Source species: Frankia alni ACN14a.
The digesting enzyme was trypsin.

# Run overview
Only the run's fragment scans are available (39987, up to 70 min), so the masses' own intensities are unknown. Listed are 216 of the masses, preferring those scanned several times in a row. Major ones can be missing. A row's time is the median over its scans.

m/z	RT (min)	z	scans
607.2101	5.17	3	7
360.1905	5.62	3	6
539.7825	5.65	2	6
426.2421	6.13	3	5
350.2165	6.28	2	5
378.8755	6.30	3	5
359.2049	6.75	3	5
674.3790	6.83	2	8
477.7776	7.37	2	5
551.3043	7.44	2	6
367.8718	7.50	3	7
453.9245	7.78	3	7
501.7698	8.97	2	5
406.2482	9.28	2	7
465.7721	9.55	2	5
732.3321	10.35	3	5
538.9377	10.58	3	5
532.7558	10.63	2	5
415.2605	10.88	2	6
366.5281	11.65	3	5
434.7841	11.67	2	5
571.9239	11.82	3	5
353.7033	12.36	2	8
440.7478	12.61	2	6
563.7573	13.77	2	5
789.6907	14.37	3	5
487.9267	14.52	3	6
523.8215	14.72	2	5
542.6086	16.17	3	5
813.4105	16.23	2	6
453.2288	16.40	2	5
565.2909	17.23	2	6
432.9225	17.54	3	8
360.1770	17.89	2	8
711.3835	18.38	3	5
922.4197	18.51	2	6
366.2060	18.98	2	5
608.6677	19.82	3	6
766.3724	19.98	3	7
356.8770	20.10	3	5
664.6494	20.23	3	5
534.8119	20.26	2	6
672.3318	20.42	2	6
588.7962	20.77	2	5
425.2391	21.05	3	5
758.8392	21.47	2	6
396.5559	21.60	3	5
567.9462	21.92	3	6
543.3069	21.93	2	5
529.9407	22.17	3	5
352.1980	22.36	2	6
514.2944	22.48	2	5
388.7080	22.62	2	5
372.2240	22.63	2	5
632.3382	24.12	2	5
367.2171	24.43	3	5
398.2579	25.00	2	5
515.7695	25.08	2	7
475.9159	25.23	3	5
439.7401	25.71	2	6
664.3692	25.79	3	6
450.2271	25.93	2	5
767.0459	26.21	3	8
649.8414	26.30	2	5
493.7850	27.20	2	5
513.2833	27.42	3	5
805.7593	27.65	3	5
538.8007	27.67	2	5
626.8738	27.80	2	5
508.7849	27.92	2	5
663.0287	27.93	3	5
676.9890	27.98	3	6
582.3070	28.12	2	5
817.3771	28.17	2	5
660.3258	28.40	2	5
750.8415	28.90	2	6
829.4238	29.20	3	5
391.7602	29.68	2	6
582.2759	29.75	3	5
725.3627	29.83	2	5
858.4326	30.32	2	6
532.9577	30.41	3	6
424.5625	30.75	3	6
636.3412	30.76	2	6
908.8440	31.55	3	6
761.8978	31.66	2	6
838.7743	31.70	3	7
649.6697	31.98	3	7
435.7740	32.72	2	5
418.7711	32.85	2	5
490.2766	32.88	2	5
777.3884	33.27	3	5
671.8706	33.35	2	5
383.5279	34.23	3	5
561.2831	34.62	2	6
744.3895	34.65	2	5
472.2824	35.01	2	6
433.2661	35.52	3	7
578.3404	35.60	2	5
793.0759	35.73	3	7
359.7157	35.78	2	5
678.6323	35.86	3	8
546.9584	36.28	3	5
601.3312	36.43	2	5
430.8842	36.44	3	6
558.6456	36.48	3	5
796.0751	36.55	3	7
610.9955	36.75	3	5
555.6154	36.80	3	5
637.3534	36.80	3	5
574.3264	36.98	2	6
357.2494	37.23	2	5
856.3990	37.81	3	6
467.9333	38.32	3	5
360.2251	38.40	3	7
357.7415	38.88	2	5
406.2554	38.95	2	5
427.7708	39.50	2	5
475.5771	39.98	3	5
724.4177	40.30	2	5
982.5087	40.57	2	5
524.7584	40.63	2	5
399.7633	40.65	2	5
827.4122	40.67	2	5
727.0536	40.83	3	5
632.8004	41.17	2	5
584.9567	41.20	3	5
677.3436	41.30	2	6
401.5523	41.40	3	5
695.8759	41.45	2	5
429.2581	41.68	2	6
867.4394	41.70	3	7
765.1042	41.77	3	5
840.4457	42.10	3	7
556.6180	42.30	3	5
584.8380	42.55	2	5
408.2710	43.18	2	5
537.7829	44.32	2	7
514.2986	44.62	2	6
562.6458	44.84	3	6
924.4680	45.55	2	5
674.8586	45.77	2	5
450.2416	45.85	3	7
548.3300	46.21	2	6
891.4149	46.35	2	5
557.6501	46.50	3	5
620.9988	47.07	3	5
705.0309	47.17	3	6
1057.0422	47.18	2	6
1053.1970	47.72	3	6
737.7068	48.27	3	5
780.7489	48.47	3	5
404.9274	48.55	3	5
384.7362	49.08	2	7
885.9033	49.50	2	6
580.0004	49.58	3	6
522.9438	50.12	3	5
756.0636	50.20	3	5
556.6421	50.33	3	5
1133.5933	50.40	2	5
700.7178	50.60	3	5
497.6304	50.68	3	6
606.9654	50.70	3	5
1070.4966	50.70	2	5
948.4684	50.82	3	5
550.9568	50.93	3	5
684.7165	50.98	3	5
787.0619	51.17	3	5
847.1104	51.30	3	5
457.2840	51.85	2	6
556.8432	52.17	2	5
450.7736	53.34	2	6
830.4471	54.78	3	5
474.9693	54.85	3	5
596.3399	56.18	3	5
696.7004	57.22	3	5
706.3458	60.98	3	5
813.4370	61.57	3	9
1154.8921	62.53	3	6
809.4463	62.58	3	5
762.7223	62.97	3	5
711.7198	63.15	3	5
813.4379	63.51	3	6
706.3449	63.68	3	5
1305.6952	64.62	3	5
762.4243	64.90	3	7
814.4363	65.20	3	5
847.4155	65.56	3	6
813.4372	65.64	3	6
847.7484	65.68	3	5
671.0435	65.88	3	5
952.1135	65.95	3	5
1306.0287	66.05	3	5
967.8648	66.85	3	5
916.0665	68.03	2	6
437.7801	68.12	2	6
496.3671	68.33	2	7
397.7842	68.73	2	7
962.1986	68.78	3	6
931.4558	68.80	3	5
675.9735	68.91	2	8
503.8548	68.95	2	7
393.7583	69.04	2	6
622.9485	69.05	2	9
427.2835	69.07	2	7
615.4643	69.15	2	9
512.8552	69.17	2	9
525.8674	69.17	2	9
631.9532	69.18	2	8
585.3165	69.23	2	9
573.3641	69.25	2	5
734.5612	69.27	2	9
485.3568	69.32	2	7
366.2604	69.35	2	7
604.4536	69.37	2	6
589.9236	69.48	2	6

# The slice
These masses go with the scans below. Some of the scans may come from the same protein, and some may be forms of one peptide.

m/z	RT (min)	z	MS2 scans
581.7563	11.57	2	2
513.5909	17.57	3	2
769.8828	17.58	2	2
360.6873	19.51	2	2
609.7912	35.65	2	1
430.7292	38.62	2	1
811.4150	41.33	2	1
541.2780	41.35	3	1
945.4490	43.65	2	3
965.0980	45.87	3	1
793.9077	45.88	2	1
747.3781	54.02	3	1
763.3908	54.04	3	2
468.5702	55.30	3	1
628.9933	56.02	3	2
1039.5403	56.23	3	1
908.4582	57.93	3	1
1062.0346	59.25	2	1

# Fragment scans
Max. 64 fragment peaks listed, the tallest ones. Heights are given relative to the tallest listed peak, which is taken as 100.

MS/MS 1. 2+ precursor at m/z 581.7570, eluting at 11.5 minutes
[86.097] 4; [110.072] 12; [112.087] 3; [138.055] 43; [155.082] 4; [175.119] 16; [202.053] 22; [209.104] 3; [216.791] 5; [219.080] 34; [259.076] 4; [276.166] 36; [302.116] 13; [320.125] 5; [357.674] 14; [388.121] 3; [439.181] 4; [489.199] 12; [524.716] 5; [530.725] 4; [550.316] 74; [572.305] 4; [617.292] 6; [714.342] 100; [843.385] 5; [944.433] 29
Ranking:
1. AM[Oxidation]TEPPEDTR - firm, 99%
From: Proteasome accessory factor PafA2 (FRAAL2870, Q0RLU0)
Ions assigned: immonium R-17 = 112.087, b2-64 = 155.082, y1 = 175.119, b2 = 219.080, y2 = 276.166, b3-18 = 302.116, b3 = 320.125, y6^2+ = 357.674, internal-PPED = 439.181, y5 = 617.292, y6 = 714.342, y7 = 843.385, y8 = 944.433

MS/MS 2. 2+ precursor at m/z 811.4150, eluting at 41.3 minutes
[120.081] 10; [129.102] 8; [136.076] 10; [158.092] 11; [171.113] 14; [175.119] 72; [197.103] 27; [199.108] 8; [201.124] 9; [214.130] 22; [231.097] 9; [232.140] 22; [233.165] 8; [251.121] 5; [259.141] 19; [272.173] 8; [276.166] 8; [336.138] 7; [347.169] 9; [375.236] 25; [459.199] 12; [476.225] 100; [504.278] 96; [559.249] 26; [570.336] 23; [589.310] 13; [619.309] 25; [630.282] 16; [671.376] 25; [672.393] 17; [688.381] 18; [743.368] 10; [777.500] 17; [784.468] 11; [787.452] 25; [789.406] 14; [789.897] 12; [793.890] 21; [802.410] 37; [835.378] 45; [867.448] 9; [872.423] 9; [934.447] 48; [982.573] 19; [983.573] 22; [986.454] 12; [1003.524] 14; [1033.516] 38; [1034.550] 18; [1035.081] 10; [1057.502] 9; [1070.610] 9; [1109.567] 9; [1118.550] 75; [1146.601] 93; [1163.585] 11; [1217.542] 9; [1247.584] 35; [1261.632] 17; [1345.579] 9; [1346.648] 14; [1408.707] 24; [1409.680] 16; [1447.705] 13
Ranking:
1. GRFDLVVSEDEVTR - firm, 99%
From: Proteasome accessory factor PafA2 (FRAAL2870, Q0RLU0)
Ions assigned: immonium F = 120.081, y1-17 = 158.092, y1 = 175.119, b2-17 = 197.103, internal-VT = 201.124, b2 = 214.130, y2-17 = 259.141, y2 = 276.166, y3 = 375.236, b4-17 = 459.199, b4 = 476.225, y4 = 504.278, b5 = 589.310, y5 = 619.309, b6 = 688.381, b7 = 787.452, precursor-18^2+ = 802.410, y7 = 835.378, y8 = 934.447, b9 = 1003.524, y9 = 1033.516, b10 = 1118.550, y10 = 1146.601, b11 = 1247.584, y11 = 1261.632, b12 = 1346.648, y12 = 1408.707, b13 = 1447.705

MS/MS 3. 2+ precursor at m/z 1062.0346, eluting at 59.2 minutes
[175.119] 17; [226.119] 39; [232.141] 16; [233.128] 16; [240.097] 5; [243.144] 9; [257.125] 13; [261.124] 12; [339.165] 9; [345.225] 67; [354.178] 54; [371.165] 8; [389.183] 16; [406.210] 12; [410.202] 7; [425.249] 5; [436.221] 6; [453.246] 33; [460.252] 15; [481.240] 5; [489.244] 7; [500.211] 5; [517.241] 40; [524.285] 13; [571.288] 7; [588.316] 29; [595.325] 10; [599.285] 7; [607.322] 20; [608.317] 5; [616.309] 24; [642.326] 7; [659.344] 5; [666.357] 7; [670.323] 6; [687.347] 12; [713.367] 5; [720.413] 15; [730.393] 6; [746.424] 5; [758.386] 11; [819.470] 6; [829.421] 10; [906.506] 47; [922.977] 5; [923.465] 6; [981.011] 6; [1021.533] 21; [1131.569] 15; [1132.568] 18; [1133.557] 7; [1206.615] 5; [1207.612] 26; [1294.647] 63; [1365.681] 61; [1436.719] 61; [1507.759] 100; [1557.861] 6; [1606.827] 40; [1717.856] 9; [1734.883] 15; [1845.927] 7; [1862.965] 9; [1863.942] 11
Ranking:
1. YPQQVAAASWDSVIFDIGR - firm, 99%
From: Proteasome accessory factor PafA2 (FRAAL2870, Q0RLU0)
Ions assigned: y1 = 175.119, internal-PQ = 226.119, y2 = 232.141, a2 = 233.128, internal-QQ = 257.125, b2 = 261.124, y3 = 345.225, internal-PQQ = 354.178, b3 = 389.183, internal-PQQV = 453.246, y4 = 460.252, a4 = 489.244, b4-17 = 500.211, b4 = 517.241, internal-PQQVA = 524.285, a5 = 588.316, internal-PQQVAA = 595.325, b5-17 = 599.285, y5 = 607.322, b5 = 616.309, b6-17 = 670.323, b6 = 687.347, a7 = 730.393, b7 = 758.386, y7 = 819.470, b8 = 829.421, y8 = 906.506, y17-18^2+ = 922.977, y17-17^2+ = 923.465, y9 = 1021.533, y10 = 1207.612, y11 = 1294.647, y12 = 1365.681, y13 = 1436.719, y14 = 1507.759, y15 = 1606.827, y16-17 = 1717.856, y16 = 1734.883, y17-17 = 1845.927

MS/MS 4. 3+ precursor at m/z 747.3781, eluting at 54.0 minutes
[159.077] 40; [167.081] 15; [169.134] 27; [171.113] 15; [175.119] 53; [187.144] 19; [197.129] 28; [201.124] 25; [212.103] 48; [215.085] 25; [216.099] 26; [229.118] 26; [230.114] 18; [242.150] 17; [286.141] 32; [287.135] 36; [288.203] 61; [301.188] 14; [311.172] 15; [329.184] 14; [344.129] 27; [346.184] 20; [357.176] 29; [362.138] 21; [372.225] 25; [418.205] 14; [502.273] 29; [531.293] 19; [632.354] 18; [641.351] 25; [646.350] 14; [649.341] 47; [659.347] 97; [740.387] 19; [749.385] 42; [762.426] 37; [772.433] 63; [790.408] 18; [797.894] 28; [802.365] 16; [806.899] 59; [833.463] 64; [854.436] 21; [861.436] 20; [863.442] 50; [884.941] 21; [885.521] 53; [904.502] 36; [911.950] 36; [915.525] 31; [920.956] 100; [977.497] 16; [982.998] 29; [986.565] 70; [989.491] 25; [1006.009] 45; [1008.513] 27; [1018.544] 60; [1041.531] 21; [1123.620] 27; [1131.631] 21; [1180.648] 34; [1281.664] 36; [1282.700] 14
Ranking:
1. ASAGLDLDTDTGHTLLGALQDR - firm, 99%
From: Amidohydrolase-related domain-containing protein (FRAAL5340, Q0REX9)
Ions assigned: b2 = 159.077, internal-GL = 171.113, y1 = 175.119, internal-LD-28 = 201.124, b3-18 = 212.103, internal-SAG = 216.099, internal-LD = 229.118, b3 = 230.114, internal-LQ = 242.150, internal-GLD = 286.141, b4 = 287.135, internal-SAGL = 329.184, internal-LQD = 357.176, y3 = 418.205, y4 = 531.293, y12^2+ = 641.351, y6 = 659.347, y14-18^2+ = 740.387, y14^2+ = 749.385, y7 = 772.433, y15-18^2+ = 797.894, y15^2+ = 806.899, y16-18^2+ = 854.436, y16^2+ = 863.442, y8 = 885.521, y17^2+ = 920.956, y18^2+ = 977.497, y9 = 986.565, y19^2+ = 1006.009, y20^2+ = 1041.531, y10 = 1123.620, y11 = 1180.648

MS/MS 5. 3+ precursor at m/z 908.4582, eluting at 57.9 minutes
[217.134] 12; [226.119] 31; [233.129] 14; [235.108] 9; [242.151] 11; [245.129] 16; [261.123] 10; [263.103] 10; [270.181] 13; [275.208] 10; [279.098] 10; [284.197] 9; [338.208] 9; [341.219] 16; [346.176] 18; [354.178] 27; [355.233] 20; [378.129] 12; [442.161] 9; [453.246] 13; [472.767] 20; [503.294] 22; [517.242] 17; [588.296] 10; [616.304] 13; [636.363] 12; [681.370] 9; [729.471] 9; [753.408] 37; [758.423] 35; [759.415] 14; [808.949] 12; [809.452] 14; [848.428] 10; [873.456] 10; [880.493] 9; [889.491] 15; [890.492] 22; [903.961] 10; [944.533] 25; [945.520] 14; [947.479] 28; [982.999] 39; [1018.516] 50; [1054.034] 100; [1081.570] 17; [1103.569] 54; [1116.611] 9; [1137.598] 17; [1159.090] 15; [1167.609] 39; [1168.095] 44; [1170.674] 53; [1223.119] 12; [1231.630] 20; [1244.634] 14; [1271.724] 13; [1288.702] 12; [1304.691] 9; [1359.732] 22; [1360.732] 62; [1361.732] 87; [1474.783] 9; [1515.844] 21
Ranking:
1. YPQQVAAASWDSVIFDIGRDSLQR selected as M+1 - good, 90%
From: Proteasome accessory factor PafA2 (FRAAL2870, Q0RLU0)
Ions assigned: a2 = 233.129, internal-VAA = 242.151, b2 = 261.123, internal-PQQ = 354.178, internal-PQQV = 453.246, y8^2+ = 472.767, y4 = 503.294, b4 = 517.242, b5 = 616.304, y13^2+ = 753.408, y15^2+ = 903.961, y8 = 944.533, y16^2+ = 947.479, y17^2+ = 982.999, y18^2+ = 1018.516, y19^2+ = 1054.034, y20^2+ = 1103.569, y21-17^2+ = 1159.090, y21^2+ = 1167.609, y22-17^2+ = 1223.119, y22^2+ = 1231.630

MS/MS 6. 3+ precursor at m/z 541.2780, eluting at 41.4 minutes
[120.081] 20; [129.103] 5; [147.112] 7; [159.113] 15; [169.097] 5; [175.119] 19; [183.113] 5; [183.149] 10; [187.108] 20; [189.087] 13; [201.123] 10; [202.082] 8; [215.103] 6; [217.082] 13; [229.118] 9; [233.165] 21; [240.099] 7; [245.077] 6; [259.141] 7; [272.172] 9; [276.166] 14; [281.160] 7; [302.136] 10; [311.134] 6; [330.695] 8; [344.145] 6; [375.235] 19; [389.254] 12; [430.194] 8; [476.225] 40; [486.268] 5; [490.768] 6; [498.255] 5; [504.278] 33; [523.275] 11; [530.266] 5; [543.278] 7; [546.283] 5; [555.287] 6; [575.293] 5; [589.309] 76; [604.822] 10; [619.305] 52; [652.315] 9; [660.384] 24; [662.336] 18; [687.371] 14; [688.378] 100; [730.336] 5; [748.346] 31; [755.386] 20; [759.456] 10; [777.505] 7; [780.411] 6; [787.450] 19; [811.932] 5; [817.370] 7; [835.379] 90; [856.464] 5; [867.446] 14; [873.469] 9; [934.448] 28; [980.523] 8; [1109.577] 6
Same neutral mass as scan 2, in a different charge state and at about the same time. Shared peaks include scan 2's b7, y1, y2, y3, y4, y5, y7 and y8.
Ranking:
1. GRFDLVVSEDEVTR - firm, 99%
From: Proteasome accessory factor PafA2 (FRAAL2870, Q0RLU0)
Ions assigned: immonium F = 120.081, internal-VS-28 = 159.113, internal-VS-18 = 169.097, y1 = 175.119, internal-VT-18 = 183.113, internal-VS = 187.108, internal-SE-28 = 189.087, internal-VT = 201.123, internal-SE = 217.082, internal-DL = 229.118, internal-ED = 245.077, y2-17 = 259.141, y2 = 276.166, internal-DEV = 344.145, y3 = 375.235, b4 = 476.225, y4-18 = 486.268, y4 = 504.278, b5 = 589.309, y5 = 619.305, a6 = 660.384, b6 = 688.378, y6-18 = 730.336, y6 = 748.346, a7 = 759.456, b7 = 787.450, y7-18 = 817.370, y7 = 835.379, b8-18 = 856.464, y8 = 934.448

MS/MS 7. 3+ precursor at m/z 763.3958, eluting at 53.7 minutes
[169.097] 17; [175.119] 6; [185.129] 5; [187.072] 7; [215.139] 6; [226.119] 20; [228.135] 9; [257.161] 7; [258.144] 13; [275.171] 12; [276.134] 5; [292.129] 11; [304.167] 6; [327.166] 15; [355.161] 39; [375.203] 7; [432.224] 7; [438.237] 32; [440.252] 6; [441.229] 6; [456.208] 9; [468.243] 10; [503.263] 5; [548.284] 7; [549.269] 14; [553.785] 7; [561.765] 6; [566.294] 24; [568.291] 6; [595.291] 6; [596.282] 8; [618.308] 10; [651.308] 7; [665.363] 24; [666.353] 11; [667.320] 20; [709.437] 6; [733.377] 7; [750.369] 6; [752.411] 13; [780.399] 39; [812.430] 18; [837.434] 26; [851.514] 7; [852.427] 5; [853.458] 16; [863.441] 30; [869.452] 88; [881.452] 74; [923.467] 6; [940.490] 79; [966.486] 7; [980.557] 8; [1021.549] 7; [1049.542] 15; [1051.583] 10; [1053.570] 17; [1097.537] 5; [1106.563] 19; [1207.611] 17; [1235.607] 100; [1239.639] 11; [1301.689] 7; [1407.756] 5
Ranking:
1. FRYEAITPAGEIAGFVQYQK - firm, 99%
From: N-acetyltransferase domain-containing protein (FRAAL0707, Q0RSS9)
Ions assigned: internal-PA = 169.097, internal-AI = 185.129, internal-GE = 187.072, internal-IT = 215.139, internal-PAG = 226.119, internal-VQ = 228.135, y2-18 = 257.161, y2-17 = 258.144, y2 = 275.171, internal-AGF = 276.134, internal-QY = 292.129, internal-GFV = 304.167, internal-TPAG = 327.166, internal-PAGE = 355.161, internal-FVQ = 375.203, b7-18^2+ = 432.224, y3 = 438.237, b7^2+ = 441.229, internal-PAGEI = 468.243, y4-18 = 548.284, y4-17 = 549.269, b10^2+ = 553.785, y4 = 566.294, a4 = 568.291, b4 = 596.282, b11^2+ = 618.308, y5 = 665.363, b5 = 667.320, a6 = 752.411, b6 = 780.399, y6 = 812.430, y7-17 = 852.427, a7 = 853.458, b7-18 = 863.441, y7 = 869.452, b7 = 881.452, y8-17 = 923.467, y8 = 940.490, a9 = 1021.549, b9 = 1049.542, y9 = 1053.570, b10 = 1106.563, a11 = 1207.611, b11 = 1235.607, y11 = 1239.639

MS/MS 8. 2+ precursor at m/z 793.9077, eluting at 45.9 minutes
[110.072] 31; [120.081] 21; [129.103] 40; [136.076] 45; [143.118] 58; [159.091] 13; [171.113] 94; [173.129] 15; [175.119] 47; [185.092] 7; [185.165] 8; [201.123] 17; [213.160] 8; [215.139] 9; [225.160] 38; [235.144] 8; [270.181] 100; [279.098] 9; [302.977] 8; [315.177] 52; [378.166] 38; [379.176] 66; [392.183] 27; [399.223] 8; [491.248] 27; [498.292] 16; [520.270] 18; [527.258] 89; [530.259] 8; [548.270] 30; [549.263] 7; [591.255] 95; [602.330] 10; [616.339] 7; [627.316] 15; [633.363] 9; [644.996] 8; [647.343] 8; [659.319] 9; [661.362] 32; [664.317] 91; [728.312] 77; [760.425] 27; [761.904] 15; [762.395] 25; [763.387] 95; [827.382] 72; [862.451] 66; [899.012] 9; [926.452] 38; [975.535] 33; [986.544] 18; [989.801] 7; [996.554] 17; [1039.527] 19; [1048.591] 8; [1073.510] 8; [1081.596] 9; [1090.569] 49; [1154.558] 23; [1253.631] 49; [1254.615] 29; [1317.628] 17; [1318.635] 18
Ranking:
1. GLVYDLVVHPDGM[Oxidation]R - good, 90%
From: Amidohydrolase-related domain-containing protein (FRAAL5340, Q0REX9)
Ions assigned: immonium H = 110.072, immonium Y = 136.076, a2 = 143.118, b2 = 171.113, y1 = 175.119, internal-LV-28 = 185.165, internal-LV = 213.160, b3 = 270.181, internal-YD = 279.098, y3-64 = 315.177, internal-VYD = 378.166, y3 = 379.176, internal-YDL = 392.183, internal-LVYD = 491.248, y9^2+ = 520.270, y5-64 = 527.258, b5-18 = 530.259, b5 = 548.270, y5 = 591.255, y11-64^2+ = 627.316, a6 = 633.363, y11^2+ = 659.319, b6 = 661.362, y6-64 = 664.317, y6 = 728.312, b7 = 760.425, precursor-64^2+ = 761.904, y7-64 = 763.387, y7 = 827.382, y8-64 = 862.451, y8 = 926.452, y9-64 = 975.535, b9 = 996.554, y9 = 1039.527, y10-64 = 1090.569, y10 = 1154.558, y11-64 = 1253.631, y11 = 1317.628, y11 M+1 = 1318.635

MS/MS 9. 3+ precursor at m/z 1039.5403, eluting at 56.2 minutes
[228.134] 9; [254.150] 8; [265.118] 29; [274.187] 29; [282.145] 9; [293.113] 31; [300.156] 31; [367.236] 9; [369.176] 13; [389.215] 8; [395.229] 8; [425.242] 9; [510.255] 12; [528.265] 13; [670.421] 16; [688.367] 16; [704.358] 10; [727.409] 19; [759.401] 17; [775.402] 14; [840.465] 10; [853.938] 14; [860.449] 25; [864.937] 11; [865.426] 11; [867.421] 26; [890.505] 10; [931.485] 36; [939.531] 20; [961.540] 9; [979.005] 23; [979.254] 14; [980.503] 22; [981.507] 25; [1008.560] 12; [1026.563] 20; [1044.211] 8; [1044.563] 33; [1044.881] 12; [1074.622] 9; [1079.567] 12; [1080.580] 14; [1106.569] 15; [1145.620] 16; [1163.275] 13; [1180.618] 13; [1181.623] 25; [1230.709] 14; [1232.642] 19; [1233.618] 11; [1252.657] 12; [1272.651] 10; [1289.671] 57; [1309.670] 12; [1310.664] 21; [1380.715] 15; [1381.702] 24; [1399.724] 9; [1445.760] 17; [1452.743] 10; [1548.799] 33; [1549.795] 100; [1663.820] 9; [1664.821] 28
Ranking:
1. IVFIHTEVSPEFSGQGVGSTLATAALDDVR - good, 90%
From: N-acetyltransferase domain-containing protein (FRAAL0707, Q0RSS9)
Ions assigned: y2 = 274.187, internal-ALD = 300.156, y3 = 389.215, y6 = 688.367, y7 = 759.401, b7 = 840.465, y8 = 860.449, b16^2+ = 864.937, y9 = 931.485, b8 = 939.531, b9-18 = 1008.560, b9 = 1026.563, y10 = 1044.563, y11 = 1145.620, y12 = 1232.642, b11 = 1252.657, y13-17 = 1272.651, y13 = 1289.671, b12 = 1399.724, y15 = 1445.760

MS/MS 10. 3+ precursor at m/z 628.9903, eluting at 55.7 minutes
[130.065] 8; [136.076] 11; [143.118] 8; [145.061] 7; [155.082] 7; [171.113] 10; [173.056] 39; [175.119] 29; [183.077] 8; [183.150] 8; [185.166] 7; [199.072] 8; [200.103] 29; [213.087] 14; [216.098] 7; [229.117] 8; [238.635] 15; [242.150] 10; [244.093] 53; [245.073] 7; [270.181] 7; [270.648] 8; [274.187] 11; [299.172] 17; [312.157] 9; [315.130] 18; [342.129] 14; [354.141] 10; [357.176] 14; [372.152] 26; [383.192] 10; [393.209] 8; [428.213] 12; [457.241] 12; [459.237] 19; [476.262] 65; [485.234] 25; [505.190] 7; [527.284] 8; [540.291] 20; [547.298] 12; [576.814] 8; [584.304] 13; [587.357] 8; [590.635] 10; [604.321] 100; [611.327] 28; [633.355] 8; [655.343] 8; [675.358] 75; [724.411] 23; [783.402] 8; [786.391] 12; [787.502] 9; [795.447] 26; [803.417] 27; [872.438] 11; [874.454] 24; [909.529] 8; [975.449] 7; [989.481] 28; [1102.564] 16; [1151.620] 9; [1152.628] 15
Ranking:
1. DGAAGIVAQLDAQAGAPGFR - firm, 99%
From: Amidohydrolase-related domain-containing protein (FRAAL5340, Q0REX9)
Ions assigned: internal-GI-28 = 143.118, a2 = 145.061, internal-PG = 155.082, internal-GI = 171.113, b2 = 173.056, y1 = 175.119, internal-AQ = 200.103, a3 = 216.098, internal-LD = 229.117, y4^2+ = 238.635, internal-QL = 242.150, b3 = 244.093, internal-GIV = 270.181, internal-VAQ = 299.172, b4 = 315.130, b5-18 = 354.141, internal-QLD = 357.176, b5 = 372.152, internal-AQLD = 428.213, a6 = 457.241, y4-17 = 459.237, y4 = 476.262, b6 = 485.234, y5 = 547.298, b7 = 584.304, y6 = 604.321, b8 = 655.343, y7 = 675.358, b9 = 783.402, y8-17 = 786.391, y8 = 803.417, y9 = 874.454, y10 = 989.481, y11 = 1102.564

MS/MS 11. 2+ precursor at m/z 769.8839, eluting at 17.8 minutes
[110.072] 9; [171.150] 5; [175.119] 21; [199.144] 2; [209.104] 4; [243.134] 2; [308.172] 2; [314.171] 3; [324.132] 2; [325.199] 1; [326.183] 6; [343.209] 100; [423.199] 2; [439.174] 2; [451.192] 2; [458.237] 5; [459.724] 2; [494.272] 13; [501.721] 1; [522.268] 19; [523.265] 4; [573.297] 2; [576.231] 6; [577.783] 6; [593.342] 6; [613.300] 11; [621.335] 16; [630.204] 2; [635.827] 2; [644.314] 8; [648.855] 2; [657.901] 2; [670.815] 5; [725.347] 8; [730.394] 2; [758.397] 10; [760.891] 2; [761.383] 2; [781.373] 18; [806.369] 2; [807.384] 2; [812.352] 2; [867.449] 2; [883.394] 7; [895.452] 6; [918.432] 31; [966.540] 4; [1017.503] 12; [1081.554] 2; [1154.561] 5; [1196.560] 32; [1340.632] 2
Ranking:
1. VVDAHVHHWDPAR - firm, 99%
From: Amidohydrolase-related domain-containing protein (FRAAL5340, Q0REX9)
Ions assigned: immonium H = 110.072, a2 = 171.150, y1 = 175.119, b2 = 199.144, internal-AH = 209.104, internal-AHV = 308.172, b3 = 314.171, internal-DAH = 324.132, y3-18 = 325.199, y3-17 = 326.183, y3 = 343.209, internal-VDAH = 423.199, internal-HWD = 439.174, y4 = 458.237, y7^2+ = 459.724, a5 = 494.272, b5 = 522.268, internal-HHWD = 576.231, y9^2+ = 577.783, a6 = 593.342, y10^2+ = 613.300, b6 = 621.335, y5 = 644.314, y11^2+ = 670.815, b7 = 758.397, y6 = 781.373, b8 = 895.452, y7 = 918.432, y8 = 1017.503, y9 = 1154.561, b10 = 1196.560, y11 = 1340.632

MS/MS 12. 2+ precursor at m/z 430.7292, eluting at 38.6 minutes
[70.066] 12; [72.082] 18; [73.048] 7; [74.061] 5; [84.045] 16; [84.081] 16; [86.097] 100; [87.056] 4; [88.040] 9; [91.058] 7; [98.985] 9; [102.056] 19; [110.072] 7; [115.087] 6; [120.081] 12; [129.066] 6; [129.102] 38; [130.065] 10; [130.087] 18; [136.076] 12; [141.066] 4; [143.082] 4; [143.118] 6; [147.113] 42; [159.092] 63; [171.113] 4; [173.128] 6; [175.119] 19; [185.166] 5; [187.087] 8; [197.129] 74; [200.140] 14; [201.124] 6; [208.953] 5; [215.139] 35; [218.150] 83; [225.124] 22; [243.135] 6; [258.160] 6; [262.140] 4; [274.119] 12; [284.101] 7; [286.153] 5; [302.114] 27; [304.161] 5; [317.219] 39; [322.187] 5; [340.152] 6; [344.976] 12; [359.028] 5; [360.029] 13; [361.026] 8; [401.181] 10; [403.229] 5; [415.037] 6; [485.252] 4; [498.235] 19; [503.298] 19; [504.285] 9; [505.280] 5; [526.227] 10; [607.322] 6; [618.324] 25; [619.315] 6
Ranking:
1. ELDWVAK - firm, 99%
From: Proteasome accessory factor PafA2 (FRAAL2870, Q0RLU0)
Ions assigned: immonium V = 72.082, immonium E-18 = 84.045, immonium K-17 = 84.081, immonium L/I = 86.097, immonium D = 88.040, a1 = 102.056, y1-18 = 129.102, y1-17 = 130.087, internal-VA-28 = 143.118, y1 = 147.113, immonium W = 159.092, internal-VA = 171.113, y2-18 = 200.140, y2-17 = 201.124, a2 = 215.139, y2 = 218.150, b2-18 = 225.124, b2 = 243.135, internal-WV-28 = 258.160, internal-DW-28 = 274.119, internal-WV = 286.153, internal-DW = 302.114, y3 = 317.219, b3-18 = 340.152, internal-DWV = 401.181, y4 = 503.298, b4-18 = 526.227, y5 = 618.324

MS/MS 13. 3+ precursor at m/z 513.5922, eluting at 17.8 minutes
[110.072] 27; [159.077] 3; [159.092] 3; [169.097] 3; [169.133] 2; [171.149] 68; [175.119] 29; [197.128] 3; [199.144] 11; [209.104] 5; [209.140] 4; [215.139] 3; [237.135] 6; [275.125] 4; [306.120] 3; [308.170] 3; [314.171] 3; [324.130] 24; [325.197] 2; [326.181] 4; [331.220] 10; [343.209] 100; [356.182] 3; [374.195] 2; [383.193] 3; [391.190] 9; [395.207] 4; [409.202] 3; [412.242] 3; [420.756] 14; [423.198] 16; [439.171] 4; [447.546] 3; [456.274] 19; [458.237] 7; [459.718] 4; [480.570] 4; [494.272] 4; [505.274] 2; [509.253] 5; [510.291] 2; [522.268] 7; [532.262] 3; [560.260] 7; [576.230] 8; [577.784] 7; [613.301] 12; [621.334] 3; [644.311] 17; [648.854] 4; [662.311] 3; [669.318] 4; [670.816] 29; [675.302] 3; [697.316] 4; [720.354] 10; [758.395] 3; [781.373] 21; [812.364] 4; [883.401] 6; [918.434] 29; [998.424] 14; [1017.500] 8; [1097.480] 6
Same neutral mass as scan 11, in a different charge state and at about the same time. The peaks in common include that scan's y5, y6, y7, y7^2+, y8, y9^2+, y10^2+ and y11^2+.
Ranking:
1. VVDAHVHHWDPAR - firm, 99%
From: Amidohydrolase-related domain-containing protein (FRAAL5340, Q0REX9)
Ions assigned: immonium H = 110.072, immonium W = 159.092, internal-PA = 169.097, a2 = 171.149, y1 = 175.119, b2 = 199.144, internal-AH = 209.104, internal-HV-28 = 209.140, internal-HV = 237.135, internal-HH = 275.125, internal-AHV = 308.170, b3 = 314.171, internal-DAH = 324.130, y3-18 = 325.197, y3-17 = 326.181, y3 = 343.209, internal-HVH = 374.195, y6^2+ = 391.190, y10^3+ = 409.202, internal-VDAH = 423.198, internal-HWD = 439.171, y11^3+ = 447.546, y4 = 458.237, y7^2+ = 459.718, y12^3+ = 480.570, a5 = 494.272, y8^2+ = 509.253, b5 = 522.268, b9-18^2+ = 532.262, internal-HHWD = 576.230, y9^2+ = 577.784, y10^2+ = 613.301, b6 = 621.334, y5 = 644.311, y11^2+ = 670.816, y12^2+ = 720.354, b7 = 758.395, y6 = 781.373, y7 = 918.434, y8 = 1017.500

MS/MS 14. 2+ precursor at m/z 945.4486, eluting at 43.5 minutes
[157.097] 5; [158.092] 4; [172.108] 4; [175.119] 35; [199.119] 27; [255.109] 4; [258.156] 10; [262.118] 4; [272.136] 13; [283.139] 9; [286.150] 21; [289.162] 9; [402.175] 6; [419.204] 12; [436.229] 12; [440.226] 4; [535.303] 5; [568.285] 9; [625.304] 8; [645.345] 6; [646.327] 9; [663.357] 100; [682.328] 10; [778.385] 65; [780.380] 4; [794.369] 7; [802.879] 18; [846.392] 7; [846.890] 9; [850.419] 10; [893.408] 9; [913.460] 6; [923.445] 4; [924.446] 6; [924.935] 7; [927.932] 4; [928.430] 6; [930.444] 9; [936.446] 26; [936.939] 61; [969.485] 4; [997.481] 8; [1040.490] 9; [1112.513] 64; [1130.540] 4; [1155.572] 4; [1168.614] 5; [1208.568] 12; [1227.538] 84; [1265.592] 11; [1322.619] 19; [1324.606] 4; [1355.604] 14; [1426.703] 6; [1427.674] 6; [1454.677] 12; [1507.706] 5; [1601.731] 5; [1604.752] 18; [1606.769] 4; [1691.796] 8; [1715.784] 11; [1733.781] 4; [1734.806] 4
Ranking: unidentified

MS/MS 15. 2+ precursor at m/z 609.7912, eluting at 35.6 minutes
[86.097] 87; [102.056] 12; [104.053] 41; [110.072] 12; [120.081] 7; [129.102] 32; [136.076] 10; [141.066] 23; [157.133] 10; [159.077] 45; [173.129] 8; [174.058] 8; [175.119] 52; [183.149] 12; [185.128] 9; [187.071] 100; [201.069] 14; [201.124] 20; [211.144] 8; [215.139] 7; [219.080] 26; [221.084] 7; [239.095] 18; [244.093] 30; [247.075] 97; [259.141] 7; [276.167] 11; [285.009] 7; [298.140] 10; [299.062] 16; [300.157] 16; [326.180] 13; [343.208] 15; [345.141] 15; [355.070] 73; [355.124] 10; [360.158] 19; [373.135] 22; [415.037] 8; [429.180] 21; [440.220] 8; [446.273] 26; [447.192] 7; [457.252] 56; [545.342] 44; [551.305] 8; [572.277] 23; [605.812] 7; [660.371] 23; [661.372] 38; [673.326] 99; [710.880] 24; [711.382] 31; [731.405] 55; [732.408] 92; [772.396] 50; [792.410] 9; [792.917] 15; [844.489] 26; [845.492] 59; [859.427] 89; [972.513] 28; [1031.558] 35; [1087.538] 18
Ranking:
1. MDLSVTDNPAR - firm, 99%
From: N-acetyltransferase domain-containing protein (FRAAL0707, Q0RSS9)
Ions assigned: immonium L/I = 86.097, immonium M = 104.053, internal-LS-28 = 173.129, y1 = 175.119, internal-LS = 201.124, a2 = 219.080, b2 = 247.075, y3-17 = 326.180, y3 = 343.208, b3 = 360.158, b4-18 = 429.180, y4-17 = 440.220, b4 = 447.192, y4 = 457.252, y5 = 572.277, y6 = 673.326, y7 = 772.396, y8 = 859.427, y9 = 972.513, y10 = 1087.538

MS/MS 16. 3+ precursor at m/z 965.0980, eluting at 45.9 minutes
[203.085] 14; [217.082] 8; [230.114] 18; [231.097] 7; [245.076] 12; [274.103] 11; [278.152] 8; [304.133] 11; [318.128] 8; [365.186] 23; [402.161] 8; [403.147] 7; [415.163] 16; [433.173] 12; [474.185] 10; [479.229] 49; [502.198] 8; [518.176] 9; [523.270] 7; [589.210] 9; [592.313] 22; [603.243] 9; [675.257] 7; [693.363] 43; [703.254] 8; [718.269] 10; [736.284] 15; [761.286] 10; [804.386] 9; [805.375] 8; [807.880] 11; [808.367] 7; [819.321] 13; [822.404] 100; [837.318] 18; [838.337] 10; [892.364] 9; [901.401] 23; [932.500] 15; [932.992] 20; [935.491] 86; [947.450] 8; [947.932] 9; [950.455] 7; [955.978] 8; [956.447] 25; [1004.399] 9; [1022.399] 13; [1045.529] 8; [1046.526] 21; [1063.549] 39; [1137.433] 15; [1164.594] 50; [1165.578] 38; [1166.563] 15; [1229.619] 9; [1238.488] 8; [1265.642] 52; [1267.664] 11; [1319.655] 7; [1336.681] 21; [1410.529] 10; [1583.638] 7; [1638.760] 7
Ranking: not identified

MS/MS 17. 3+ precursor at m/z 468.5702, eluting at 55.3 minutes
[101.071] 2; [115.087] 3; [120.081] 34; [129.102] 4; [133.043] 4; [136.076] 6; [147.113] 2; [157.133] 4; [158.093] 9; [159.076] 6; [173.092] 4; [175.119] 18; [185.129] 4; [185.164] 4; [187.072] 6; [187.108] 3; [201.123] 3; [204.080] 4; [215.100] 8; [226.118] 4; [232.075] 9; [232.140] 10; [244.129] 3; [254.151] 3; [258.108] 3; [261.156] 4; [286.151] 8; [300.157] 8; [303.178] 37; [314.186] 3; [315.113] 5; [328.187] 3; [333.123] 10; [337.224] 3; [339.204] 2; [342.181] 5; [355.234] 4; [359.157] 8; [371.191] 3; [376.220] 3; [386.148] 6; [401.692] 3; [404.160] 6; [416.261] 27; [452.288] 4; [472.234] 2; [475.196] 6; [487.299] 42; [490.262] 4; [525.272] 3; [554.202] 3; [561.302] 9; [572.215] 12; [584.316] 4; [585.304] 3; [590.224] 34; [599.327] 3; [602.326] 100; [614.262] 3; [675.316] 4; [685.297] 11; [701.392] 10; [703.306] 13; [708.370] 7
Ranking:
1. C[Carbamidomethyl]ATAADLVDALAGR - firm, 99%
From: Proteasome accessory factor PafA2 (FRAAL2870, Q0RLU0)
Ions assigned: a1 = 133.043, internal-AL-28 = 157.133, y1-17 = 158.093, internal-AD-28 = 159.076, internal-AT = 173.092, y1 = 175.119, internal-AL = 185.129, internal-AD = 187.072, a2 = 204.080, internal-ATA-18 = 226.118, b2 = 232.075, y2 = 232.140, internal-ATA = 244.129, internal-AAD = 258.108, y3-17 = 286.151, internal-ADL = 300.157, y3 = 303.178, b3-18 = 315.113, internal-DLV = 328.187, b3 = 333.123, internal-TAAD = 359.157, internal-AADL = 371.191, b4-18 = 386.148, b4 = 404.160, y4 = 416.261, b5 = 475.196, y5 = 487.299, b6-18 = 572.215, y6-18 = 584.316, y6-17 = 585.304, b6 = 590.224, y6 = 602.326, a7 = 675.316, b7-18 = 685.297, y7 = 701.392, b7 = 703.306

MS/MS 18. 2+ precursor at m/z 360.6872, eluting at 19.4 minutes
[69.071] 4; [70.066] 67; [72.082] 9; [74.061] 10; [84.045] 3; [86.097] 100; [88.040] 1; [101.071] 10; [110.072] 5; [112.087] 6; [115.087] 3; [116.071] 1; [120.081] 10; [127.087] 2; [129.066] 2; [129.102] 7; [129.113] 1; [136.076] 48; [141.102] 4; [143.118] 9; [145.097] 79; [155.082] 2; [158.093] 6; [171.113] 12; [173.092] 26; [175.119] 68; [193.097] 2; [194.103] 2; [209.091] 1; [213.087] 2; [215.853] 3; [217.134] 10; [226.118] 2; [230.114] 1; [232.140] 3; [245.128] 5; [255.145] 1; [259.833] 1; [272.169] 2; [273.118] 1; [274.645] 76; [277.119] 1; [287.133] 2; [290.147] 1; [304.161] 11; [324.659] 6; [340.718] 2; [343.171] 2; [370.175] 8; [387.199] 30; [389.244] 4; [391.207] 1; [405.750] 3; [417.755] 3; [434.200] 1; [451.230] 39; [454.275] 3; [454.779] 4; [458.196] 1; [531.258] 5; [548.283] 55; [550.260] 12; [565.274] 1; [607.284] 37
Ranking: unidentified

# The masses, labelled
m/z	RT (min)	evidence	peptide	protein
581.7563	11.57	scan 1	AM[Oxidation]TEPPEDTR	Proteasome accessory factor PafA2 (Q0RLU0)
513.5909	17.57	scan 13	VVDAHVHHWDPAR	Amidohydrolase-related domain-containing protein (Q0REX9)
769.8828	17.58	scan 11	VVDAHVHHWDPAR	Amidohydrolase-related domain-containing protein (Q0REX9)
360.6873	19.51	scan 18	unknown	-
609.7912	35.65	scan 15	MDLSVTDNPAR	N-acetyltransferase domain-containing protein (Q0RSS9)
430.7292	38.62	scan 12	ELDWVAK	Proteasome accessory factor PafA2 (Q0RLU0)
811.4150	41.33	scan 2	GRFDLVVSEDEVTR	Proteasome accessory factor PafA2 (Q0RLU0)
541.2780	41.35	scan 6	GRFDLVVSEDEVTR	Proteasome accessory factor PafA2 (Q0RLU0)
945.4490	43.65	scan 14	unknown	-
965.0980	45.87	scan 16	unknown	-
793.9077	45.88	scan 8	GLVYDLVVHPDGM[Oxidation]R	Amidohydrolase-related domain-containing protein (Q0REX9)
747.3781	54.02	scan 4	ASAGLDLDTDTGHTLLGALQDR	Amidohydrolase-related domain-containing protein (Q0REX9)
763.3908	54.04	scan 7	FRYEAITPAGEIAGFVQYQK	N-acetyltransferase domain-containing protein (Q0RSS9)
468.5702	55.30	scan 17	C[Carbamidomethyl]ATAADLVDALAGR	Proteasome accessory factor PafA2 (Q0RLU0)
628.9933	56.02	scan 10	DGAAGIVAQLDAQAGAPGFR	Amidohydrolase-related domain-containing protein (Q0REX9)
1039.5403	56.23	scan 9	IVFIHTEVSPEFSGQGVGSTLATAALDDVR	N-acetyltransferase domain-containing protein (Q0RSS9)
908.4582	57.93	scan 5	YPQQVAAASWDSVIFDIGRDSLQR selected as M+1	Proteasome accessory factor PafA2 (Q0RLU0)
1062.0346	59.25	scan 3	YPQQVAAASWDSVIFDIGR	Proteasome accessory factor PafA2 (Q0RLU0)

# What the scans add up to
- Scans 1, 2, 3, 5, 6, 12 and 17: 6 peptides of Proteasome accessory factor PafA2 (FRAAL2870, Q0RLU0). These scans cover residues 350-356, 400-423, 434-457 and 478-491 of its 491 residues.
- Scans 4, 8, 10, 11 and 13: 4 peptides of Amidohydrolase-related domain-containing protein (FRAAL5340, Q0REX9). These scans cover residues 7-19, 103-122 and 126-161 of its 291 residues.
- Scans 7, 9 and 15: 3 peptides of N-acetyltransferase domain-containing protein (FRAAL0707, Q0RSS9). These scans cover residues 249-279 and 284-313 of its 344 residues.